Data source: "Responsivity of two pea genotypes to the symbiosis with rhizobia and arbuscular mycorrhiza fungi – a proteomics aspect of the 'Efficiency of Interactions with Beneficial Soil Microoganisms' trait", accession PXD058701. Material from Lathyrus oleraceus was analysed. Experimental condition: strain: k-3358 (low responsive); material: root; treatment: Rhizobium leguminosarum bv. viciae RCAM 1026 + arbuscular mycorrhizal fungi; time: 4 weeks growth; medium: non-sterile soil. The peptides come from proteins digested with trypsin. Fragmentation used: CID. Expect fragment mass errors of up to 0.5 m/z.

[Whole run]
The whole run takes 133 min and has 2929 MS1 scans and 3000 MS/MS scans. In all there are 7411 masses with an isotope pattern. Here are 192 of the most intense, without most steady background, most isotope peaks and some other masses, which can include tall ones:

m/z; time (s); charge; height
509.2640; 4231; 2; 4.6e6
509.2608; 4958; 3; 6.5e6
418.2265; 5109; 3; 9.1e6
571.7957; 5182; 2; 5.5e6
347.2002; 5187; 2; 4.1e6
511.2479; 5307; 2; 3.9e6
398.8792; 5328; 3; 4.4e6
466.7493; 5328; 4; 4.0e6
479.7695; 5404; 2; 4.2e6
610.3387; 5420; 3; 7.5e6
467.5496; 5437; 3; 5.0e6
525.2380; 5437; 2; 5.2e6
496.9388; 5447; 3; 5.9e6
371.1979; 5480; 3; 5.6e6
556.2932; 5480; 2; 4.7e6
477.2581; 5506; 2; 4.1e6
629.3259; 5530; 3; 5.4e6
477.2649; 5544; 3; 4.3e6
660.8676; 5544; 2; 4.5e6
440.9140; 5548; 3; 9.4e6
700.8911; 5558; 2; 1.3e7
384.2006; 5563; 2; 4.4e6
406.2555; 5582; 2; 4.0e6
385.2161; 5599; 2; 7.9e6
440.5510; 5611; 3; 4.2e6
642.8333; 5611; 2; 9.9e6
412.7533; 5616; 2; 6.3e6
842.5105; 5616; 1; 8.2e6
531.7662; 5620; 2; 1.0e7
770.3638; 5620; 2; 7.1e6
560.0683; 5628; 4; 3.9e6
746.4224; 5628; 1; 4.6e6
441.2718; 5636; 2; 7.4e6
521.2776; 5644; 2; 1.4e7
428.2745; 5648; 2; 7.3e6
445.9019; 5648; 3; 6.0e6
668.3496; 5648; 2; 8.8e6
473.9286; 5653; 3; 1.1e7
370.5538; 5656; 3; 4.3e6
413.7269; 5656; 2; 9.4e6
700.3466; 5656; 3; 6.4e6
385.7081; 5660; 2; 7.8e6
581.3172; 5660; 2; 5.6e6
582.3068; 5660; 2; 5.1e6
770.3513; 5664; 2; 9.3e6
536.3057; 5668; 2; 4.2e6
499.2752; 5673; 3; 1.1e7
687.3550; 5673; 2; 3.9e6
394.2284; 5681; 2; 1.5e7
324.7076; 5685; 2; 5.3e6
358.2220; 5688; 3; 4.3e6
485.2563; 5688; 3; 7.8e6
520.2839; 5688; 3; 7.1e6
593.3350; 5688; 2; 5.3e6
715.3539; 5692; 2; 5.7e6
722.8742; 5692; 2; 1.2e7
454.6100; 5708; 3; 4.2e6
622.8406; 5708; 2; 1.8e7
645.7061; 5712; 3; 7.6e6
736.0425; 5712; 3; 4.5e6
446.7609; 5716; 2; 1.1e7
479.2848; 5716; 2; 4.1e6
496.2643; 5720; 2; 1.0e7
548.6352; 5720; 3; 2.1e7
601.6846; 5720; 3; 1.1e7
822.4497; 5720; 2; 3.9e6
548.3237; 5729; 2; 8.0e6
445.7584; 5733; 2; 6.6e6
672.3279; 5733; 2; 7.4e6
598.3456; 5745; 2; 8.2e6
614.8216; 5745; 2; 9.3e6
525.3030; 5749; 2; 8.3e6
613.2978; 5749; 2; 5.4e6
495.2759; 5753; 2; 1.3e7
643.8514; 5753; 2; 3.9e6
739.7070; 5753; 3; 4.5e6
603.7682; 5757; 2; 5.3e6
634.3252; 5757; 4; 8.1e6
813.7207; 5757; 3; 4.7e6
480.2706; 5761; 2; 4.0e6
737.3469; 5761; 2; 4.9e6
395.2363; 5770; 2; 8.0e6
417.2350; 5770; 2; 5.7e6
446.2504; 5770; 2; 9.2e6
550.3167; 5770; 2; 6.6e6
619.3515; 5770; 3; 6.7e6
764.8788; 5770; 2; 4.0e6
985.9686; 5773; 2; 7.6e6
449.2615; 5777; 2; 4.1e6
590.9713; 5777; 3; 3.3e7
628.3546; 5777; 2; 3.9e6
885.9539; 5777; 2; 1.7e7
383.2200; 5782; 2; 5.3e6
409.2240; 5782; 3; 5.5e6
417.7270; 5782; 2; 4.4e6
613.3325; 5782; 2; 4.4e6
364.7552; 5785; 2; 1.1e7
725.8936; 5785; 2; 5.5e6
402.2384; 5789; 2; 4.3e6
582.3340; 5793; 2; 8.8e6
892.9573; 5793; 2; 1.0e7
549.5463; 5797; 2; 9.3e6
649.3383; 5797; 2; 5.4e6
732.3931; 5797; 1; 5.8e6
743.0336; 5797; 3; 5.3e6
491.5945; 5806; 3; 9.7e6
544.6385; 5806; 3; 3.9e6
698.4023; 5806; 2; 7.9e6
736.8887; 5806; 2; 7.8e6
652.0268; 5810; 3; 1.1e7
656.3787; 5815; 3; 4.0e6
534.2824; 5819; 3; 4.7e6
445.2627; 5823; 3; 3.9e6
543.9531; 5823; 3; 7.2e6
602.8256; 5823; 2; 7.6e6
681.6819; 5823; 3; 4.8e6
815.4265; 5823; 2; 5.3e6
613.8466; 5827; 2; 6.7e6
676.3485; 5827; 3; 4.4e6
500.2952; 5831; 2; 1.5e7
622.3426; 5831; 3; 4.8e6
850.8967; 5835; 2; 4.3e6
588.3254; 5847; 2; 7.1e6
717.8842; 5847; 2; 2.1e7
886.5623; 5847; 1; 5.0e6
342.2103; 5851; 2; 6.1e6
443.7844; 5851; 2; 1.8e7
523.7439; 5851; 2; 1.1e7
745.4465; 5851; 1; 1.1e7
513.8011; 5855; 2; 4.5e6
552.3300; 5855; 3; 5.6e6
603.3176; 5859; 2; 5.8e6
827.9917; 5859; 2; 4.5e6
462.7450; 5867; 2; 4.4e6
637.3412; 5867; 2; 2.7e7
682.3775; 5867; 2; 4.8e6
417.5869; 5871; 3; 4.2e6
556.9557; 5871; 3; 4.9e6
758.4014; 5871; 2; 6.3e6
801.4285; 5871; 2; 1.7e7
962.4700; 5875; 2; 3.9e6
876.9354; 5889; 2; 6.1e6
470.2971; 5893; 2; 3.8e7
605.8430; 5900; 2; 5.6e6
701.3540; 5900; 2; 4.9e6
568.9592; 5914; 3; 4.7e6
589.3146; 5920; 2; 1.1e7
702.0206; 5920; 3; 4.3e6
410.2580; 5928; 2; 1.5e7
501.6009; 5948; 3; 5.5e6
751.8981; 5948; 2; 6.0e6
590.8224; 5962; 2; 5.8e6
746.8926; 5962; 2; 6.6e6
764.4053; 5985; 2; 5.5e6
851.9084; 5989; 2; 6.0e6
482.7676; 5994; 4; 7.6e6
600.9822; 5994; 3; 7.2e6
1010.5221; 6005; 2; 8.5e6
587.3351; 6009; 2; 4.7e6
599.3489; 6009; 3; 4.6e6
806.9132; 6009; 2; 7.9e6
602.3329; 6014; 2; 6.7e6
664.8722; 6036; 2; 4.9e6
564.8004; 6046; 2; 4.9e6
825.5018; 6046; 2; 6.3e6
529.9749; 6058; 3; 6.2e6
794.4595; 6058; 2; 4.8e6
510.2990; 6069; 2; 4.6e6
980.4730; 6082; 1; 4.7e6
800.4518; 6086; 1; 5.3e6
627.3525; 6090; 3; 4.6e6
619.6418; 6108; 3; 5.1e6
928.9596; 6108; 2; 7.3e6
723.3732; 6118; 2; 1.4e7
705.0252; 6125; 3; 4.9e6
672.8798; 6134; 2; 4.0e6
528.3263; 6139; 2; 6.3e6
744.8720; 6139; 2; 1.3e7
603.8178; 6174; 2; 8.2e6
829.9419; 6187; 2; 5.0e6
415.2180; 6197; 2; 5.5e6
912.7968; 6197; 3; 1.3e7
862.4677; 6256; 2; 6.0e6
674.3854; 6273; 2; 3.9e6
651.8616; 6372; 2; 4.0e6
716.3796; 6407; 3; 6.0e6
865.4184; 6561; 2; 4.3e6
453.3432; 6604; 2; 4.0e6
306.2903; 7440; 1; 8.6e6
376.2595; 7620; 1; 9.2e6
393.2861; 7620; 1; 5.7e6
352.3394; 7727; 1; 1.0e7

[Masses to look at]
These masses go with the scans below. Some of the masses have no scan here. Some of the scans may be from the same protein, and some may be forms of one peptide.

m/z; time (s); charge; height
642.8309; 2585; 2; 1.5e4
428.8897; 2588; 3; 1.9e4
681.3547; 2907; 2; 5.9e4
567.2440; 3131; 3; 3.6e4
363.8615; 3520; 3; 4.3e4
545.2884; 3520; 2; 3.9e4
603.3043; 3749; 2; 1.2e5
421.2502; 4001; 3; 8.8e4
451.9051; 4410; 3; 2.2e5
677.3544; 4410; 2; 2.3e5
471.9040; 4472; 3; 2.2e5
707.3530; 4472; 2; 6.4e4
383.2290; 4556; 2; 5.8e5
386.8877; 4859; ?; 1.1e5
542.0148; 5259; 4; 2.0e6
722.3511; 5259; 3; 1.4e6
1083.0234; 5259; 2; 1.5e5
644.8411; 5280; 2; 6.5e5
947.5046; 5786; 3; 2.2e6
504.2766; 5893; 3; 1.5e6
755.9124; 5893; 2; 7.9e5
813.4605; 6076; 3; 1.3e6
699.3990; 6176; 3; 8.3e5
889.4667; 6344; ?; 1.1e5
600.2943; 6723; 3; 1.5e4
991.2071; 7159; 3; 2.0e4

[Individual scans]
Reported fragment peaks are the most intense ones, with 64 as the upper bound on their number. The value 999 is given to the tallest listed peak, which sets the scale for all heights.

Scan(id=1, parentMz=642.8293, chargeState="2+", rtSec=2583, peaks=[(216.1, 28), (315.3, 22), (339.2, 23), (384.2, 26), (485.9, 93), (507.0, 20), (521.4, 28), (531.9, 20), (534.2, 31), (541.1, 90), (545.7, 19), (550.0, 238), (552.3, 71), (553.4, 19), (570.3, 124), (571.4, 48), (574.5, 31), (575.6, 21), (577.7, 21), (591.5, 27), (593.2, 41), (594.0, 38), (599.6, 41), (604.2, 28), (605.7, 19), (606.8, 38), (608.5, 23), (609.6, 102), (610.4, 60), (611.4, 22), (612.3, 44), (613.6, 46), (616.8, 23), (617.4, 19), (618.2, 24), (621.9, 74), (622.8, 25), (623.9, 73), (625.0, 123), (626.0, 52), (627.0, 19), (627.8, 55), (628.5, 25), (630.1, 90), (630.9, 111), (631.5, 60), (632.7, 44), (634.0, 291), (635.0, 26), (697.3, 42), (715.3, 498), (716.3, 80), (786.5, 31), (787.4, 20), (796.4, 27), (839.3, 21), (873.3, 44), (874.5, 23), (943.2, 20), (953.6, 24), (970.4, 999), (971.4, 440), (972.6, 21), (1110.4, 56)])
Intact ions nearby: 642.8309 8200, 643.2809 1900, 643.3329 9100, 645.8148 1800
Identified fragments: 618.2 y6+ | 715.3 y7+ +P | 873.3 y9+ +SA | 970.4 y10+ +P | 485.9 y10++ | 550.0 y11++ +K | 570.3 b6+ | 1110.4 b12+ | 697.3 y7-H2O+ | 552.3 b6-H2O+ | 384.2 a4+ | 634.0 prec-H2O++ | 571.4 b6+ isotope | 716.3 y7+ isotope | 874.5 y9+ isotope | 971.4 y10+ isotope
Best candidate: VSKPSAPPSSGDR
Chance of being right: 99%
Protein: Acetyltransferase component of pyruvate dehydrogenase complex (KIW84_045811, A0A9D5AXP6)

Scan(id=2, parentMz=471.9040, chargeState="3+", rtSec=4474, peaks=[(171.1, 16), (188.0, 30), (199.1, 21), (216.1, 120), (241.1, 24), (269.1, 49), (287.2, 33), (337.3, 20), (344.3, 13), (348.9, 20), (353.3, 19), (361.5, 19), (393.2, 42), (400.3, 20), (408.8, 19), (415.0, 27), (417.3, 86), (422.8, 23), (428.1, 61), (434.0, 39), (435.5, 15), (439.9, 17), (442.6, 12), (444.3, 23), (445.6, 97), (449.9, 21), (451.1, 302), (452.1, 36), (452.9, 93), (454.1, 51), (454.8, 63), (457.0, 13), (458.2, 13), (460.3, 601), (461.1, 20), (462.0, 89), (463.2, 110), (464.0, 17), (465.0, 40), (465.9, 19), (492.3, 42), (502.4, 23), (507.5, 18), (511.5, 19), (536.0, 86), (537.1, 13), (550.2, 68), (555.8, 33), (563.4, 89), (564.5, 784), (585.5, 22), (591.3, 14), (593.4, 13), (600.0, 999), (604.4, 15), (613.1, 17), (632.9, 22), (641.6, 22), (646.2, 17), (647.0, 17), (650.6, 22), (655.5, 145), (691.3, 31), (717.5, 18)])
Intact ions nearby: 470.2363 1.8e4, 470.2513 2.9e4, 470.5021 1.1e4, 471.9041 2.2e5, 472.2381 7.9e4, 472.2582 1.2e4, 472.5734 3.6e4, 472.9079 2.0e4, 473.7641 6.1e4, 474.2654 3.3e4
Identified fragments: 393.2 y3+ +AFR | 492.3 y4+ +V | 563.4 y5+ +A | 691.3 y6+ +Q | 536.0 y10++ | 564.5 y11++ +G | 600.0 y12++ +A | 650.6 y13++ +T | 216.1 b2+ +NT | 287.2 b3+ +A | 462.0 b10++ | 199.1 b2-NH3+ | 269.1 b3-H2O+ | 417.3 b9-H2O++ | 452.9 b10-H2O++
Best candidate: NTAGGANHQAVAFR
Chance of being right: 99%
Protein: Pectinesterase (KIW84_076415, A0A9D4VXS1)

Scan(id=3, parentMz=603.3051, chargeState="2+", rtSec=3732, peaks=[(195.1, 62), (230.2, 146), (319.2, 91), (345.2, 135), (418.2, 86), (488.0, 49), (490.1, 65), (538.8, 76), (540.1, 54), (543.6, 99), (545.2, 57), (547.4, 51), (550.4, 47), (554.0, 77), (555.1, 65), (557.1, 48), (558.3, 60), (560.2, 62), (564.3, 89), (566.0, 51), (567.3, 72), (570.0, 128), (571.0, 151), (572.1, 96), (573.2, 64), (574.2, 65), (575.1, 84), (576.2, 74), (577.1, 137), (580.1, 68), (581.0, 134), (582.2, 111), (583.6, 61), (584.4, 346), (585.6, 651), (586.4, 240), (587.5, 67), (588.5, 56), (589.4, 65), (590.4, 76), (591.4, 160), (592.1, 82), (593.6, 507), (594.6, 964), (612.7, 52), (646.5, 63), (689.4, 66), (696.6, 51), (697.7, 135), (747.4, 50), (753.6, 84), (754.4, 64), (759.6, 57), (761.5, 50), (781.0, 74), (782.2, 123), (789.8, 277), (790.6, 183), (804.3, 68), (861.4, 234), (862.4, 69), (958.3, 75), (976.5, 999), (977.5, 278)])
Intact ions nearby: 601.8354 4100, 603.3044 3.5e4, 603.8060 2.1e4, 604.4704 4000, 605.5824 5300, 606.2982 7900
Identified fragments: 319.2 y3+ +TAK | 418.2 y4+ +V | 646.5 y6+ +EV | 747.4 y7+ +T | 861.4 y9+ +GG | 976.5 y10+ +D | 230.2 b2+ +TQ | 345.2 b3+ +D | 560.2 b6+ +GGT | 594.6 prec-H2O++ | 862.4 y9+ isotope | 977.5 y10+ isotope
Best candidate: TQDGGTEVVTAK
Chance of being right: 99%
Protein: Malate dehydrogenase (KIW84_044187, A0A9D5AQ33)

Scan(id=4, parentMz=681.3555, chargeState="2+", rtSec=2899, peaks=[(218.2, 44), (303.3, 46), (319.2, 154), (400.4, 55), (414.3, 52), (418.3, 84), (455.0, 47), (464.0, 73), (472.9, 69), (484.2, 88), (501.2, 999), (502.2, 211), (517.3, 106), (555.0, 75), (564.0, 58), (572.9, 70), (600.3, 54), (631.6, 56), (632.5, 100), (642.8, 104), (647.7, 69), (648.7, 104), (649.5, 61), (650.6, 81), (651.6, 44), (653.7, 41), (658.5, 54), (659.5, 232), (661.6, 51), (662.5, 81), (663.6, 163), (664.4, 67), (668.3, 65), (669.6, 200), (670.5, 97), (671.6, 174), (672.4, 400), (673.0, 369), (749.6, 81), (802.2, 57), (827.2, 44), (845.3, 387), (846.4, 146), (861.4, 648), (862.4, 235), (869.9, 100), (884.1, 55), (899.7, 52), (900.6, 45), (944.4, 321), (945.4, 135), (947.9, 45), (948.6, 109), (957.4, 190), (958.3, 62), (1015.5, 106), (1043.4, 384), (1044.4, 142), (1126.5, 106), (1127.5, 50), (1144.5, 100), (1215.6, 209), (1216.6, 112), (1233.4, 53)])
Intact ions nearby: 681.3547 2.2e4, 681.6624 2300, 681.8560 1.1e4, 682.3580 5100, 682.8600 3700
Against scan 3, this peptide measures about 156.10 Da heavier. Shared peaks include scan 3's y3+, y4+ and y9+. Moved by the same mass: that scan's b3+ to 501.2 (b4+ here).
Identified fragments: 218.2 y2+ +AK | 319.2 y3+ +T | 418.3 y4+ +V | 517.3 y5+ +V | 861.4 y9+ | 501.2 b4+ | 845.3 b8+ | 944.4 b9+ +V | 1043.4 b10+ +V | 1144.5 b11+ +T | 1215.6 b12+ +A | 484.2 b4-NH3+ | 1126.5 b11-H2O+ | 1015.5 a10+ | 672.4 prec-H2O++ | 502.2 b4+ isotope | 846.4 b8+ isotope | 862.4 y9+ isotope | 945.4 b9+ isotope | 1044.4 b10+ isotope | 1216.6 b12+ isotope
Best candidate: RTQDGGTEVVTAK
Chance of being right: 99%
Protein: Malate dehydrogenase (KIW84_044187, A0A9D5AQ33)

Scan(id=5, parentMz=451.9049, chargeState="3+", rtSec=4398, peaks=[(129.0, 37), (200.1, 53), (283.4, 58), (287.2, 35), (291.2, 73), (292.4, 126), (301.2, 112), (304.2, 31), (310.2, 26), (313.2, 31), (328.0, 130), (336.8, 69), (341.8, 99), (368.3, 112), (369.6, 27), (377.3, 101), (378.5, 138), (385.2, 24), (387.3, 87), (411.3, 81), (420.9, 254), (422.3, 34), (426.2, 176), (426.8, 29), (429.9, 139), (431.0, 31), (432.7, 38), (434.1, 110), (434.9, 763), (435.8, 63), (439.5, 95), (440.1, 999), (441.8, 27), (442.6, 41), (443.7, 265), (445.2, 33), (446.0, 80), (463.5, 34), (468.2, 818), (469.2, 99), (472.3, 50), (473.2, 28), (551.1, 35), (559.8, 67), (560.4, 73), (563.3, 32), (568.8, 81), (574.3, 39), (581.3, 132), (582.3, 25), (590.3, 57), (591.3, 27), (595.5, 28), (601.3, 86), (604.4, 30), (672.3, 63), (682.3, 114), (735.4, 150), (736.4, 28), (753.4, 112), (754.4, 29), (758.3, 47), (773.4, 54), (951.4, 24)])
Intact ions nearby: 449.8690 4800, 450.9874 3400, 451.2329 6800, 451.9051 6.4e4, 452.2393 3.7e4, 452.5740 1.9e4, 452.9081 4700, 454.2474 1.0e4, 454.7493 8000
Identified fragments: 310.2 y2+ +YK | 411.3 y3+ +T | 468.2 y4+ +G | 581.3 y5+ +L | 291.2 y5++ | 682.3 y6+ +T | 341.8 y6++ | 753.4 y7+ +A | 377.3 y7++ | 441.8 y8++ +E | 200.1 b2+ +AK | 385.2 b4+ +AN | 601.3 b6+ +SE | 301.2 b6++ | 672.3 b7+ +A | 336.8 b7++ | 773.4 b8+ +T | 387.3 b8++ | 443.7 b9++ +L | 604.4 b12++ +GTY | 563.3 y5-H2O+ | 735.4 y7-H2O+ | 951.4 y9-H2O+ | 568.8 y11-H2O++ | 434.9 b9-H2O++ | 368.3 y7-H2O++ or b4-NH3+ | 446.0 prec-H2O+++ | 469.2 y4+ isotope | 582.3 y5+ isotope | 736.4 y7-H2O+ isotope | 754.4 y7+ isotope
Best candidate: AKANSEATLGTYK
Chance of being right: 99%
Protein: Fructose-bisphosphate aldolase, cytoplasmic isozyme 2 (P46257)

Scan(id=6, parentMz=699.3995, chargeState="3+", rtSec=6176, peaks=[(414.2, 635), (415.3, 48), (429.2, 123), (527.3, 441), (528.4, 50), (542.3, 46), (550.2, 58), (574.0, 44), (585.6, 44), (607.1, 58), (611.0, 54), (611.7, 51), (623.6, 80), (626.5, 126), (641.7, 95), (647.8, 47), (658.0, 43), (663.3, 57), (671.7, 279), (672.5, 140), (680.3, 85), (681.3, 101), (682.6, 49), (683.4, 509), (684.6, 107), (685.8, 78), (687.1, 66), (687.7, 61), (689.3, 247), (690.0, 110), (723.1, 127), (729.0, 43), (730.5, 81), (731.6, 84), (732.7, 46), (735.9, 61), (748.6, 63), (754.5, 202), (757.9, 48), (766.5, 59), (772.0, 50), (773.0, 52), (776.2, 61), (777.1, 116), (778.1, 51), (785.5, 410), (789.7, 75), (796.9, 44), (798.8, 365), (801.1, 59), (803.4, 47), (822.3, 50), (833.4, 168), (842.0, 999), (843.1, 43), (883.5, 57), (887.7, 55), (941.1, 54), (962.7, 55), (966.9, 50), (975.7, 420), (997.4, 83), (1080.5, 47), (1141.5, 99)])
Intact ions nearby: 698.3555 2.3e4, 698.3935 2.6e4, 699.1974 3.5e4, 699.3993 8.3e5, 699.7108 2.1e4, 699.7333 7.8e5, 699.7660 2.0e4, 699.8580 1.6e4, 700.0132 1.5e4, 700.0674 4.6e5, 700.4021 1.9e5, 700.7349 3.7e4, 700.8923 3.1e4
Identified fragments: 414.2 y4+ | 527.3 y5+ +L | 626.5 y6+ +V | 683.4 y7+ +G | 754.5 y8+ +A | 883.5 y9+ +E | 997.4 y10+ +N | 962.7 y19++ | 429.2 b5+ | 671.7 b13++ | 735.9 b15++ +AG | 785.5 b16++ +V | 842.0 b17++ +L | 975.7 b20++ +PGI | 777.1 y15-H2O++ or b16-NH3++ | 833.4 b17-NH3++ or b17-H2O++ | 415.3 y4+ isotope | 528.4 y5+ isotope | 684.6 y7+ isotope
Best candidate: TAAGKPFVDVLNEAGVLPGIK
Chance of being right: 99%
Protein: Fructose-bisphosphate aldolase, cytoplasmic isozyme 2 (P46257)

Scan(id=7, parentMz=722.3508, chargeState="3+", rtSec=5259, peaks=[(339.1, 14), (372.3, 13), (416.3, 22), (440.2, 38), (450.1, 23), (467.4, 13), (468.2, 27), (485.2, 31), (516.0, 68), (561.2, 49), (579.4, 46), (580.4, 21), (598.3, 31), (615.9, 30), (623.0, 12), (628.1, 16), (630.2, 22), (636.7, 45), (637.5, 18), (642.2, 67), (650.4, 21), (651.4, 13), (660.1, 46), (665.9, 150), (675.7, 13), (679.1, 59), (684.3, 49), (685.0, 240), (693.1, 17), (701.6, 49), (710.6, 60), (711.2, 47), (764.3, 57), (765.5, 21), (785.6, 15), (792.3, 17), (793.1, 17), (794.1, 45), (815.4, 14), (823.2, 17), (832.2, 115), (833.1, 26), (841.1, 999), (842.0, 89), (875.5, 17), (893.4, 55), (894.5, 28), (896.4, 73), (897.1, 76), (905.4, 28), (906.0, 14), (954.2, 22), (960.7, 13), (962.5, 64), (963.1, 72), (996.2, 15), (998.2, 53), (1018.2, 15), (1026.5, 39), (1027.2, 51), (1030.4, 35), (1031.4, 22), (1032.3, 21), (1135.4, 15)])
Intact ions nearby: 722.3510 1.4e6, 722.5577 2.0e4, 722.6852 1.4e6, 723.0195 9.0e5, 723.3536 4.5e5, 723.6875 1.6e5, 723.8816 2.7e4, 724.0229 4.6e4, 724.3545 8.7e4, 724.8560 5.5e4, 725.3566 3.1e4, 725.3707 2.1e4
Identified fragments: 416.3 y4+ | 579.4 y5+ +Y | 650.4 y6+ +A | 764.3 y7+ +N | 893.4 y8+ +E | 1030.4 y9+ +H | 615.9 y11++ +SI | 684.3 y12++ +H | 841.1 y15++ +PSE | 905.4 y16++ +E | 962.5 y17++ +N | 998.2 y18++ +A | 665.9 y18+++ | 1026.5 y19++ +G | 485.2 b5+ | 832.2 y15-H2O++ or y15-NH3++ | 580.4 y5+ isotope | 765.5 y7+ isotope | 894.5 y8+ isotope | 1031.4 y9+ isotope
Best candidate: IGANEPSEHSIHENAYGLAR
Chance of being right: 99%
Protein: Fructose-bisphosphate aldolase, cytoplasmic isozyme 2 (P46257)

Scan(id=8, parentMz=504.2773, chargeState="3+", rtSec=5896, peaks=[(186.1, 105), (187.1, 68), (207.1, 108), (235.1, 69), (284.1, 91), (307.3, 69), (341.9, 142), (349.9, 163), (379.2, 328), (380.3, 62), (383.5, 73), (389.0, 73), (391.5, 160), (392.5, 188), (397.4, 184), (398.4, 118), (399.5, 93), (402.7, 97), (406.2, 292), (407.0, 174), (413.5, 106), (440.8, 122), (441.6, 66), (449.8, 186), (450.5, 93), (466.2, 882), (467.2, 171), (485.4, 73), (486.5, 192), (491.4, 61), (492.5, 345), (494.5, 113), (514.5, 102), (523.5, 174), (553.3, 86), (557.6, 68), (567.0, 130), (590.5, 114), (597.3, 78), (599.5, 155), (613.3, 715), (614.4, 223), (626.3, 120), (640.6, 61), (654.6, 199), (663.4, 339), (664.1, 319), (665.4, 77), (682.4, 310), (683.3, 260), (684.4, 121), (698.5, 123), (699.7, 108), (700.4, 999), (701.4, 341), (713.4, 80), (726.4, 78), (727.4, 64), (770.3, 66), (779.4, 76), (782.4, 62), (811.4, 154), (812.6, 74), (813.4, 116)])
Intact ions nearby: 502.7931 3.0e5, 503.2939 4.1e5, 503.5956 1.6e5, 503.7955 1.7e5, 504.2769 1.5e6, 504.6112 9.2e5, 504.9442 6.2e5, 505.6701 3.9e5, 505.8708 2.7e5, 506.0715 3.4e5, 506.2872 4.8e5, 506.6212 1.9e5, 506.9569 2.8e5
Identified fragments: 379.2 y3+ +FGR | 466.2 y4+ +S | 613.3 y5+ +F | 307.3 y5++ | 700.4 y6+ +S | 813.4 y7+ +L | 599.5 y10++ +PWT | 663.4 y11++ +K | 186.1 b2+ +GK | 597.3 b5+ +KPW | 698.5 b6+ +T | 349.9 b6++ | 811.4 b7+ +L | 406.2 b7++ | 449.8 b8++ +S | 523.5 b9++ +F | 567.0 b10++ +S | 640.6 b11++ +F | 397.4 b7-H2O++ | 380.3 y3+ isotope | 467.2 y4+ isotope | 614.4 y5+ isotope | 701.4 y6+ isotope | 812.6 b7+ isotope
Best candidate: GKKPWTLSFSFGR
Chance of being right: 99%
Protein: Fructose-bisphosphate aldolase, cytoplasmic isozyme 2 (P46257)

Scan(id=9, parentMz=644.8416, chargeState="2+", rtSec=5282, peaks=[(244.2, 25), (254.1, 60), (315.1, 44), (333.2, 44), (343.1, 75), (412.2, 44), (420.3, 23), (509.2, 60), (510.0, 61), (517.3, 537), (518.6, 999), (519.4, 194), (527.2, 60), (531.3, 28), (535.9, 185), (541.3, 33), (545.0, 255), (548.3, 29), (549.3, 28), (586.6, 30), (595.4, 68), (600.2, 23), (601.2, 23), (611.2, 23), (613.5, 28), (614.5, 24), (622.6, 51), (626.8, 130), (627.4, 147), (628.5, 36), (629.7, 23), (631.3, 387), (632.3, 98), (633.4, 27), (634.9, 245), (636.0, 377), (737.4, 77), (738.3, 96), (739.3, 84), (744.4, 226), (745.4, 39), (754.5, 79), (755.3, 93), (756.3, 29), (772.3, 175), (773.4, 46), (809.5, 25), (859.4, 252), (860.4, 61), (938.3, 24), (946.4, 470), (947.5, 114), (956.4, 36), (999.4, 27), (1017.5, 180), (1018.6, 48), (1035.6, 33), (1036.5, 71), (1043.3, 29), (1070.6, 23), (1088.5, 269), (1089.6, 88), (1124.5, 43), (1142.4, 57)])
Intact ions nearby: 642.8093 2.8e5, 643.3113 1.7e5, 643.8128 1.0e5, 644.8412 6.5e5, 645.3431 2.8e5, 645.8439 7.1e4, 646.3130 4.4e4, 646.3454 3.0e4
Identified fragments: 333.2 y3+ +SVK | 420.3 y4+ +S | 517.3 y5+ +P | 631.3 y6+ +N | 744.4 y7+ +L | 859.4 y8+ +D | 946.4 y9+ +S | 1017.5 y10+ +A | 509.2 y10++ | 1088.5 y11+ +A | 545.0 y11++ | 595.4 y12++ +T | 343.1 b4+ | 772.3 b8+ | 956.4 b10+ +PS | 1142.4 b12+ +SV | 999.4 y10-H2O+ | 1070.6 y11-H2O+ | 535.9 y11-H2O++ | 254.1 b3-H2O+ | 412.2 b5-H2O+ | 527.2 b6-H2O+ | 755.3 b8-NH3+ | 1124.5 b12-H2O+ | 244.2 a3+ | 636.0 prec-H2O++ | 632.3 y6+ isotope | 745.4 y7+ isotope | 756.3 b8-NH3+ isotope | 773.4 b8+ isotope | 860.4 y8+ isotope | 947.5 y9+ isotope | 1018.6 y10+ isotope | 1089.6 y11+ isotope
Best candidate: VTAASDLNPSSVK
Chance of being right: 99%
Protein: Pectinesterase (KIW84_076415, A0A9D4VXS1)

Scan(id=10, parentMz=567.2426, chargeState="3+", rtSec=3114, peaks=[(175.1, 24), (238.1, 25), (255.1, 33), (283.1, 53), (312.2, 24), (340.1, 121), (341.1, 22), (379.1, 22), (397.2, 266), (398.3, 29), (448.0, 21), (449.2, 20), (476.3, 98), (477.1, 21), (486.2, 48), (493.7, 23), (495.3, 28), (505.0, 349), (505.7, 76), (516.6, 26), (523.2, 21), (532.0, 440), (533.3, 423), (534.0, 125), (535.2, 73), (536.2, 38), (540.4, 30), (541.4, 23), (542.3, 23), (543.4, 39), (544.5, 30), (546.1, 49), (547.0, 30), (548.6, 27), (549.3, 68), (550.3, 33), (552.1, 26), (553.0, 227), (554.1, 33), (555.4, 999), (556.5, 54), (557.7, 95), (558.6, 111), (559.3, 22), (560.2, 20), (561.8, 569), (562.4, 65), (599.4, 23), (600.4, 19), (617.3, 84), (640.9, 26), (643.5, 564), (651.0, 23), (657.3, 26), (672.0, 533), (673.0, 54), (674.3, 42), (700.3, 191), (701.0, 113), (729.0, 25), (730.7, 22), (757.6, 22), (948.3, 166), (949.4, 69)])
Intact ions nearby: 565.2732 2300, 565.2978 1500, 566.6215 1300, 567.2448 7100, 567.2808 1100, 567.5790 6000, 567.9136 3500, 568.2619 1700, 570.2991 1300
Identified fragments: 175.1 y1+ +R | 617.3 y6+ | 476.3 y10++ | 505.0 y11++ +G | 533.3 y12++ +G | 643.5 y14++ +YG | 672.0 y15++ +G | 700.3 y16++ +G | 729.0 y17++ +G | 553.0 y13-H2O++ | 283.1 b4-H2O+ | 340.1 b5-H2O+ | 397.2 b6-H2O+ | 398.3 b6-H2O+ isotope
Best candidate: EGGGGGYGGGGGYGGGGRDR
Chance of being right: 99%
Protein: RRM domain-containing protein (KIW84_074267, A0A9D4VRV7)

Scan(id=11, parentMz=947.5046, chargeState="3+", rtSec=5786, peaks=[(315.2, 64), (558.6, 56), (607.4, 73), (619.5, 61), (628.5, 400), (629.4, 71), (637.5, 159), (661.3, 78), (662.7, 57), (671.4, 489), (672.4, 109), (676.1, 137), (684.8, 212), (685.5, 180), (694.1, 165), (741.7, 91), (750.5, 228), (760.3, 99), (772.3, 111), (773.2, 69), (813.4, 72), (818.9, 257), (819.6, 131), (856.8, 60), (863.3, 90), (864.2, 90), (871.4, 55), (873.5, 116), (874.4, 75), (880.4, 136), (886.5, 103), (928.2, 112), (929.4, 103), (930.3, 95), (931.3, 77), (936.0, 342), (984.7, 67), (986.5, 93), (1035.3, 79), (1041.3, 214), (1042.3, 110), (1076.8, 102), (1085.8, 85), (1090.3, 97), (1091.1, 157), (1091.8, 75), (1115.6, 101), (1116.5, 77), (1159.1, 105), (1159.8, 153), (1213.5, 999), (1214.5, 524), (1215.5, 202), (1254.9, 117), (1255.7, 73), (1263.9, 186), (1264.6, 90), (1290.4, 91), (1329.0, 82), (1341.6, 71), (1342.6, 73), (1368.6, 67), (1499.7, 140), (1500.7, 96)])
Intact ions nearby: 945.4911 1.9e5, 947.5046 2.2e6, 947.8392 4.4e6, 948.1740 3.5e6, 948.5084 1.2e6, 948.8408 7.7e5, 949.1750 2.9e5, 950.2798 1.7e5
Identified fragments: 315.2 y3+ +APK | 772.3 y8+ | 871.4 y9+ +V | 1213.5 y12+ +PNM | 607.4 y12++ | 1341.6 y13+ +K | 928.2 y18++ | 984.7 y19++ +L | 1041.3 y20++ +I | 1091.1 y21++ +V | 1159.1 y22++ +H | 818.9 y23+++ +H | 1329.0 y25++ +SD | 661.3 b6+ | 760.3 b7+ +V | 873.5 b8+ +I | 986.5 b9+ +L | 1115.6 b10+ +E | 637.5 b12++ +GT | 694.1 b13++ +L | 1499.7 b14+ +L | 750.5 b14++ | 1035.3 b19++ | 1085.8 b20++ +T | 1263.9 b24++ | 1368.6 b13-H2O+ | 1076.8 b20-H2O++ | 671.4 y13++ or y7+ | 863.3 y17++ or b16++ | 773.2 y8+ isotope | 874.4 b8+ isotope | 1214.5 y12+ isotope | 1342.6 y13+ isotope | 1500.7 b14+ isotope
Best candidate: ALSDHHVILEGTLLKPNMVTPGSDAPK
Chance of being right: 99%
Protein: Fructose-bisphosphate aldolase, cytoplasmic isozyme 2 (P46257)

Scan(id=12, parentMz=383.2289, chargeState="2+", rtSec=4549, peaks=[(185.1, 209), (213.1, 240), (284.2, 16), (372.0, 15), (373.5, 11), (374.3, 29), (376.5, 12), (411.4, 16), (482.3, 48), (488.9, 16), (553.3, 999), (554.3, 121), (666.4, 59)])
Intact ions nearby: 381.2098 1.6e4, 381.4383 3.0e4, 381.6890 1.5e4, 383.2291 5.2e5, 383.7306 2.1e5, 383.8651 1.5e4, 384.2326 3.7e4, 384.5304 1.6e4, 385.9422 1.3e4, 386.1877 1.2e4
Identified fragments: 482.3 y4+ | 553.3 y5+ +A | 666.4 y6+ +L | 213.1 b2+ +VL | 284.2 b3+ +A | 185.1 a2+ | 374.3 prec-H2O++ | 554.3 y5+ isotope
Best candidate: VLAATYK
Chance of being right: 99%
Protein: Fructose-bisphosphate aldolase, cytoplasmic isozyme 2 (P46257)

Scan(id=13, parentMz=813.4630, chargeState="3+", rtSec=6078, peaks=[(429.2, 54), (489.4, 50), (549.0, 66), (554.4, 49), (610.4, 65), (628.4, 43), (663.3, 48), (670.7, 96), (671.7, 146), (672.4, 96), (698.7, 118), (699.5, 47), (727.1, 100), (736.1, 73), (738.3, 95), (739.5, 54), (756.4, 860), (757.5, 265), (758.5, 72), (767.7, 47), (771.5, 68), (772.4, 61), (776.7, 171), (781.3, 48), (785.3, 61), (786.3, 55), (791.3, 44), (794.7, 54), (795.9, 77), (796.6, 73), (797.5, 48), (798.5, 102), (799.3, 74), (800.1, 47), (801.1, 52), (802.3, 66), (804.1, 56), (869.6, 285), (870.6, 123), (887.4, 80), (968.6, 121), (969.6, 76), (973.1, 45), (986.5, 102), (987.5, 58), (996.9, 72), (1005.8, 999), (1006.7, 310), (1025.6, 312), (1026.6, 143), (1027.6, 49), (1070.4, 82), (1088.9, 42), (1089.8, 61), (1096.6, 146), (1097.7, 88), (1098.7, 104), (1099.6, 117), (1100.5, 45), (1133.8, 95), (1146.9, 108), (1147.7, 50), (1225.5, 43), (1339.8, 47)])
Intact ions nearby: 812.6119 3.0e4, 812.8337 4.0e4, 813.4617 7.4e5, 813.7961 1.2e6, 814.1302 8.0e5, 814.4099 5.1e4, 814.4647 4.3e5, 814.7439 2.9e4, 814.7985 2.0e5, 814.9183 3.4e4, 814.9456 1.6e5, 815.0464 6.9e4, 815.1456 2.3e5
Relative to scan 6, the neutral mass is about 342.19 Da heavier. The peaks in common include scan 6's b5+ and b13++. Moved by the same mass, divided by the ion's charge: scan 6's b20++ to 1146.9 (b23++ here), y4+ to 756.4 (y7+ here), y5+ to 869.6 (y8+ here), y6+ to 968.6 (y9+ here), y7+ to 1025.6 (y10+ here).
Identified fragments: 489.4 y4+ | 756.4 y7+ +PGI | 869.6 y8+ +L | 968.6 y9+ +V | 1025.6 y10+ +G | 1096.6 y11+ +A | 1339.8 y13+ +NE | 1005.8 y19++ | 1133.8 y22++ +AGK | 429.2 b5+ | 887.4 b9+ | 986.5 b10+ +V | 1099.6 b11+ +L | 671.7 b13++ +NE | 1146.9 b23++ | 670.7 y19+++ or y13++ | 727.1 y14++ or b15-H2O++ | 776.7 y15++ or b16-H2O++ | 757.5 y7+ isotope | 870.6 y8+ isotope | 969.6 y9+ isotope | 987.5 b10+ isotope | 1026.6 y10+ isotope | 1097.7 y11+ isotope | 1100.5 b11+ isotope
Best candidate: TAAGKPFVDVLNEAGVLPGIKVDK
Chance of being right: 99%
Protein: Fructose-bisphosphate aldolase, cytoplasmic isozyme 2 (P46257)

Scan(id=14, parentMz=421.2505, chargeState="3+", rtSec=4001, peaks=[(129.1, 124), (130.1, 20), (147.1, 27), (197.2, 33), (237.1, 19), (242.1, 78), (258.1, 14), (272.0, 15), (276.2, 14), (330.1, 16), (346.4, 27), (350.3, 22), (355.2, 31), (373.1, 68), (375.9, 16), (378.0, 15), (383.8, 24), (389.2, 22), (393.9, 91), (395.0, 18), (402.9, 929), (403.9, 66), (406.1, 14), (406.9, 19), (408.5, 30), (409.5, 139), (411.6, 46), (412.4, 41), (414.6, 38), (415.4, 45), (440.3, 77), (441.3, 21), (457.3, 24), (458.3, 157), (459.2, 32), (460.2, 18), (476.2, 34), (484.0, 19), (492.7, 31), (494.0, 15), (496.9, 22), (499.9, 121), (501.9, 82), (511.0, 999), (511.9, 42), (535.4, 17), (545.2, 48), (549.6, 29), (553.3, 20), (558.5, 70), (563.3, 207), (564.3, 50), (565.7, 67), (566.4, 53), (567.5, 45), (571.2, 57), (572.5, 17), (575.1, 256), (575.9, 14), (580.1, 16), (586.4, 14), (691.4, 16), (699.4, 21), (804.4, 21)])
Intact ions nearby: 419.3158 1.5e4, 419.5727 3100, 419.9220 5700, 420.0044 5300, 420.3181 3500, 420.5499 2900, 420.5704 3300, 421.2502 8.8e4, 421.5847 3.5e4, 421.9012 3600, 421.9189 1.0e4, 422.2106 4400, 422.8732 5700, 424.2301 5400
Identified fragments: 147.1 y1+ +K | 389.2 y3+ +IE | 476.2 y4+ +S | 563.3 y5+ +S | 804.4 y7+ +LK | 402.9 y7++ | 511.0 y9++ +SE | 575.1 y10++ +K | 242.1 b2+ +LK | 571.2 b5+ +SEL | 699.4 b6+ +K | 350.3 b6++ | 558.5 b10++ | 129.1 y1-H2O+ | 501.9 y9-H2O++ | 440.3 b4-H2O+ | 393.9 b7++ or y7-H2O++ | 458.3 b4+ or y4-H2O+ | 564.3 y5+ isotope
Best candidate: LKSELKSSIEK
Chance of being right: 99%
Protein: Malate dehydrogenase (KIW84_044187, A0A9D5AQ33)

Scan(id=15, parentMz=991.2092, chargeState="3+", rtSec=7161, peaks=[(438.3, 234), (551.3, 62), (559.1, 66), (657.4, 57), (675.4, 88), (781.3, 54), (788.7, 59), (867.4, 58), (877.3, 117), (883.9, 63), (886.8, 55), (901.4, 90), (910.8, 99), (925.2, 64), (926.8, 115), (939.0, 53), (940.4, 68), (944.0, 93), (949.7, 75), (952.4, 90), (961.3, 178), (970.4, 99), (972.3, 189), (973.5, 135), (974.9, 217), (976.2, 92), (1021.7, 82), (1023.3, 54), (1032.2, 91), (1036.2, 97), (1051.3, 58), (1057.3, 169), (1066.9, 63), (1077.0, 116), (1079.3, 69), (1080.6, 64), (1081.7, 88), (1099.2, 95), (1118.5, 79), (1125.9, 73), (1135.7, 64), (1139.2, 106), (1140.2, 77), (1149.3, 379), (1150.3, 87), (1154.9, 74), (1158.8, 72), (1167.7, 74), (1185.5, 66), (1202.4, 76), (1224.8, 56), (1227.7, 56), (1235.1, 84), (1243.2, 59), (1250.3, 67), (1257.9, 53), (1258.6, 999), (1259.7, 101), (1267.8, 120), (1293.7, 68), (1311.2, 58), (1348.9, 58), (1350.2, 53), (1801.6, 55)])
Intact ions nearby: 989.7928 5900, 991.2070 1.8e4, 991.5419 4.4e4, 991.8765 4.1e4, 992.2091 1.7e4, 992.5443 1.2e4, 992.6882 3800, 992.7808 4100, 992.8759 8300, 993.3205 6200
Identified fragments: 438.3 y3+ +YQK | 551.3 y4+ +L | 781.3 y6+ +ET | 1057.3 y8+ +FE | 1149.3 y20++ | 1235.1 y22++ +TA | 675.4 b6+ | 901.4 b17++ | 1267.8 b23++ | 657.4 b6-H2O+ | 1202.4 b22-H2O++ | 1258.6 b23-H2O++
Best candidate: ELLFTAPGVLQYLSGVILFEETLYQK
Chance of being right: 90%
Protein: a variant or close relative of Fructose-bisphosphate aldolase, cytoplasmic isozyme 2 (P46257)

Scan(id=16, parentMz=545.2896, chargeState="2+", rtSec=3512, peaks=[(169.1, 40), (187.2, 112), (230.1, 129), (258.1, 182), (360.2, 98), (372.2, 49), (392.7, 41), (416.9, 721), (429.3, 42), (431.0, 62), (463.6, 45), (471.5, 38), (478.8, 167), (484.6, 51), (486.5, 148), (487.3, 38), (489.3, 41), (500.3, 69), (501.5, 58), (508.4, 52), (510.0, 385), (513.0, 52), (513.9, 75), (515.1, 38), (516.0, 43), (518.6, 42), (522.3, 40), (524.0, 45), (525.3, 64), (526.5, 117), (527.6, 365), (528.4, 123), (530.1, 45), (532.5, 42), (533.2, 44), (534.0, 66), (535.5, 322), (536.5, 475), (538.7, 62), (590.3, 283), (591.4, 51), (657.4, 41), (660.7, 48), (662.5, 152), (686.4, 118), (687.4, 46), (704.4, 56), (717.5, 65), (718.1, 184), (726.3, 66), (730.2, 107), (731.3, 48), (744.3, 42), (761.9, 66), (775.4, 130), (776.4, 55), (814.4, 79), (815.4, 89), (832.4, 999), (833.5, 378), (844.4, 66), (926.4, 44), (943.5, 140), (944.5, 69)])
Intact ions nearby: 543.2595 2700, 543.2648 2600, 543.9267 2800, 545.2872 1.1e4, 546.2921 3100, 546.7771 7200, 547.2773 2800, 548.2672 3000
Identified fragments: 360.2 y3+ +NVK | 489.3 y4+ +E | 590.3 y5+ +T | 775.4 y7+ +GK | 832.4 y8+ +G | 416.9 y8++ | 510.0 y9++ +W | 258.1 b2+ +AW | 372.2 b4+ +GG | 500.3 b5+ +K | 730.2 b7+ +TE | 844.4 b8+ +N | 943.5 b9+ +V | 814.4 y8-H2O+ | 815.4 y8-NH3+ | 926.4 b9-NH3+ | 230.1 a2+ | 536.5 prec-H2O++ | 591.4 y5+ isotope | 731.3 b7+ isotope | 776.4 y7+ isotope | 833.5 y8+ isotope | 944.5 b9+ isotope
Best candidate: AWGGKTENVK
Chance of being right: 99%
Protein: Fructose-bisphosphate aldolase, cytoplasmic isozyme 2 (P46257)

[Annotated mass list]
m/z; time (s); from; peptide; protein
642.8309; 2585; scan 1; VSKPSAPPSSGDR; Acetyltransferase component of pyruvate dehydrogenase complex (A0A9D5AXP6)
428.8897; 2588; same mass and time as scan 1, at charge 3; VSKPSAPPSSGDR; Acetyltransferase component of pyruvate dehydrogenase complex (A0A9D5AXP6)
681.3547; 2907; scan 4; RTQDGGTEVVTAK; Malate dehydrogenase (A0A9D5AQ33)
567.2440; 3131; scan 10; EGGGGGYGGGGGYGGGGRDR; RRM domain-containing protein (A0A9D4VRV7)
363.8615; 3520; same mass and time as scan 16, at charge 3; AWGGKTENVK; Fructose-bisphosphate aldolase, cytoplasmic isozyme 2 (P46257)
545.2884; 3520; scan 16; AWGGKTENVK; Fructose-bisphosphate aldolase, cytoplasmic isozyme 2 (P46257)
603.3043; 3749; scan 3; TQDGGTEVVTAK; Malate dehydrogenase (A0A9D5AQ33)
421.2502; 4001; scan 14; LKSELKSSIEK; Malate dehydrogenase (A0A9D5AQ33)
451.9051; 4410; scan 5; AKANSEATLGTYK; Fructose-bisphosphate aldolase, cytoplasmic isozyme 2 (P46257)
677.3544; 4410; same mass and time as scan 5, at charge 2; AKANSEATLGTYK; Fructose-bisphosphate aldolase, cytoplasmic isozyme 2 (P46257)
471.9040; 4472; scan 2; NTAGGANHQAVAFR; Pectinesterase (A0A9D4VXS1)
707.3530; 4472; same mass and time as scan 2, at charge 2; NTAGGANHQAVAFR; Pectinesterase (A0A9D4VXS1)
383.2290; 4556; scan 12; VLAATYK; Fructose-bisphosphate aldolase, cytoplasmic isozyme 2 (P46257)
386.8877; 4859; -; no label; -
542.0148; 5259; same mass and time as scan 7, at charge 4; IGANEPSEHSIHENAYGLAR; Fructose-bisphosphate aldolase, cytoplasmic isozyme 2 (P46257)
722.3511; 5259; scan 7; IGANEPSEHSIHENAYGLAR; Fructose-bisphosphate aldolase, cytoplasmic isozyme 2 (P46257)
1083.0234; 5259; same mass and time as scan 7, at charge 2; IGANEPSEHSIHENAYGLAR; Fructose-bisphosphate aldolase, cytoplasmic isozyme 2 (P46257)
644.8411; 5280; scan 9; VTAASDLNPSSVK; Pectinesterase (A0A9D4VXS1)
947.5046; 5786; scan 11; ALSDHHVILEGTLLKPNMVTPGSDAPK; Fructose-bisphosphate aldolase, cytoplasmic isozyme 2 (P46257)
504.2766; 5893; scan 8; GKKPWTLSFSFGR; Fructose-bisphosphate aldolase, cytoplasmic isozyme 2 (P46257)
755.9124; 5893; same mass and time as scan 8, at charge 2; GKKPWTLSFSFGR; Fructose-bisphosphate aldolase, cytoplasmic isozyme 2 (P46257)
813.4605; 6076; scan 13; TAAGKPFVDVLNEAGVLPGIKVDK; Fructose-bisphosphate aldolase, cytoplasmic isozyme 2 (P46257)
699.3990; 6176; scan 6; TAAGKPFVDVLNEAGVLPGIK; Fructose-bisphosphate aldolase, cytoplasmic isozyme 2 (P46257)
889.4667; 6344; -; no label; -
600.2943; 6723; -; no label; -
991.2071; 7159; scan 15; ELLFTAPGVLQYLSGVILFEETLYQK; a variant or close relative of Fructose-bisphosphate aldolase, cytoplasmic isozyme 2 (P46257)

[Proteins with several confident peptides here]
- Scans 2 and 9: 2 peptides of Pectinesterase (KIW84_076415, A0A9D4VXS1). These scans cover residues 299-312 and 399-411 of its 510 residues.
- Scans 3, 4 and 14: 3 peptides of Malate dehydrogenase (KIW84_044187, A0A9D5AQ33). These scans cover residues 271-283 and 362-372 of its 379 residues.
- Scans 5, 6, 7, 8, 11, 12, 13, 15 and 16: 9 peptides of Fructose-bisphosphate aldolase, cytoplasmic isozyme 2 (P46257) or of its close relatives.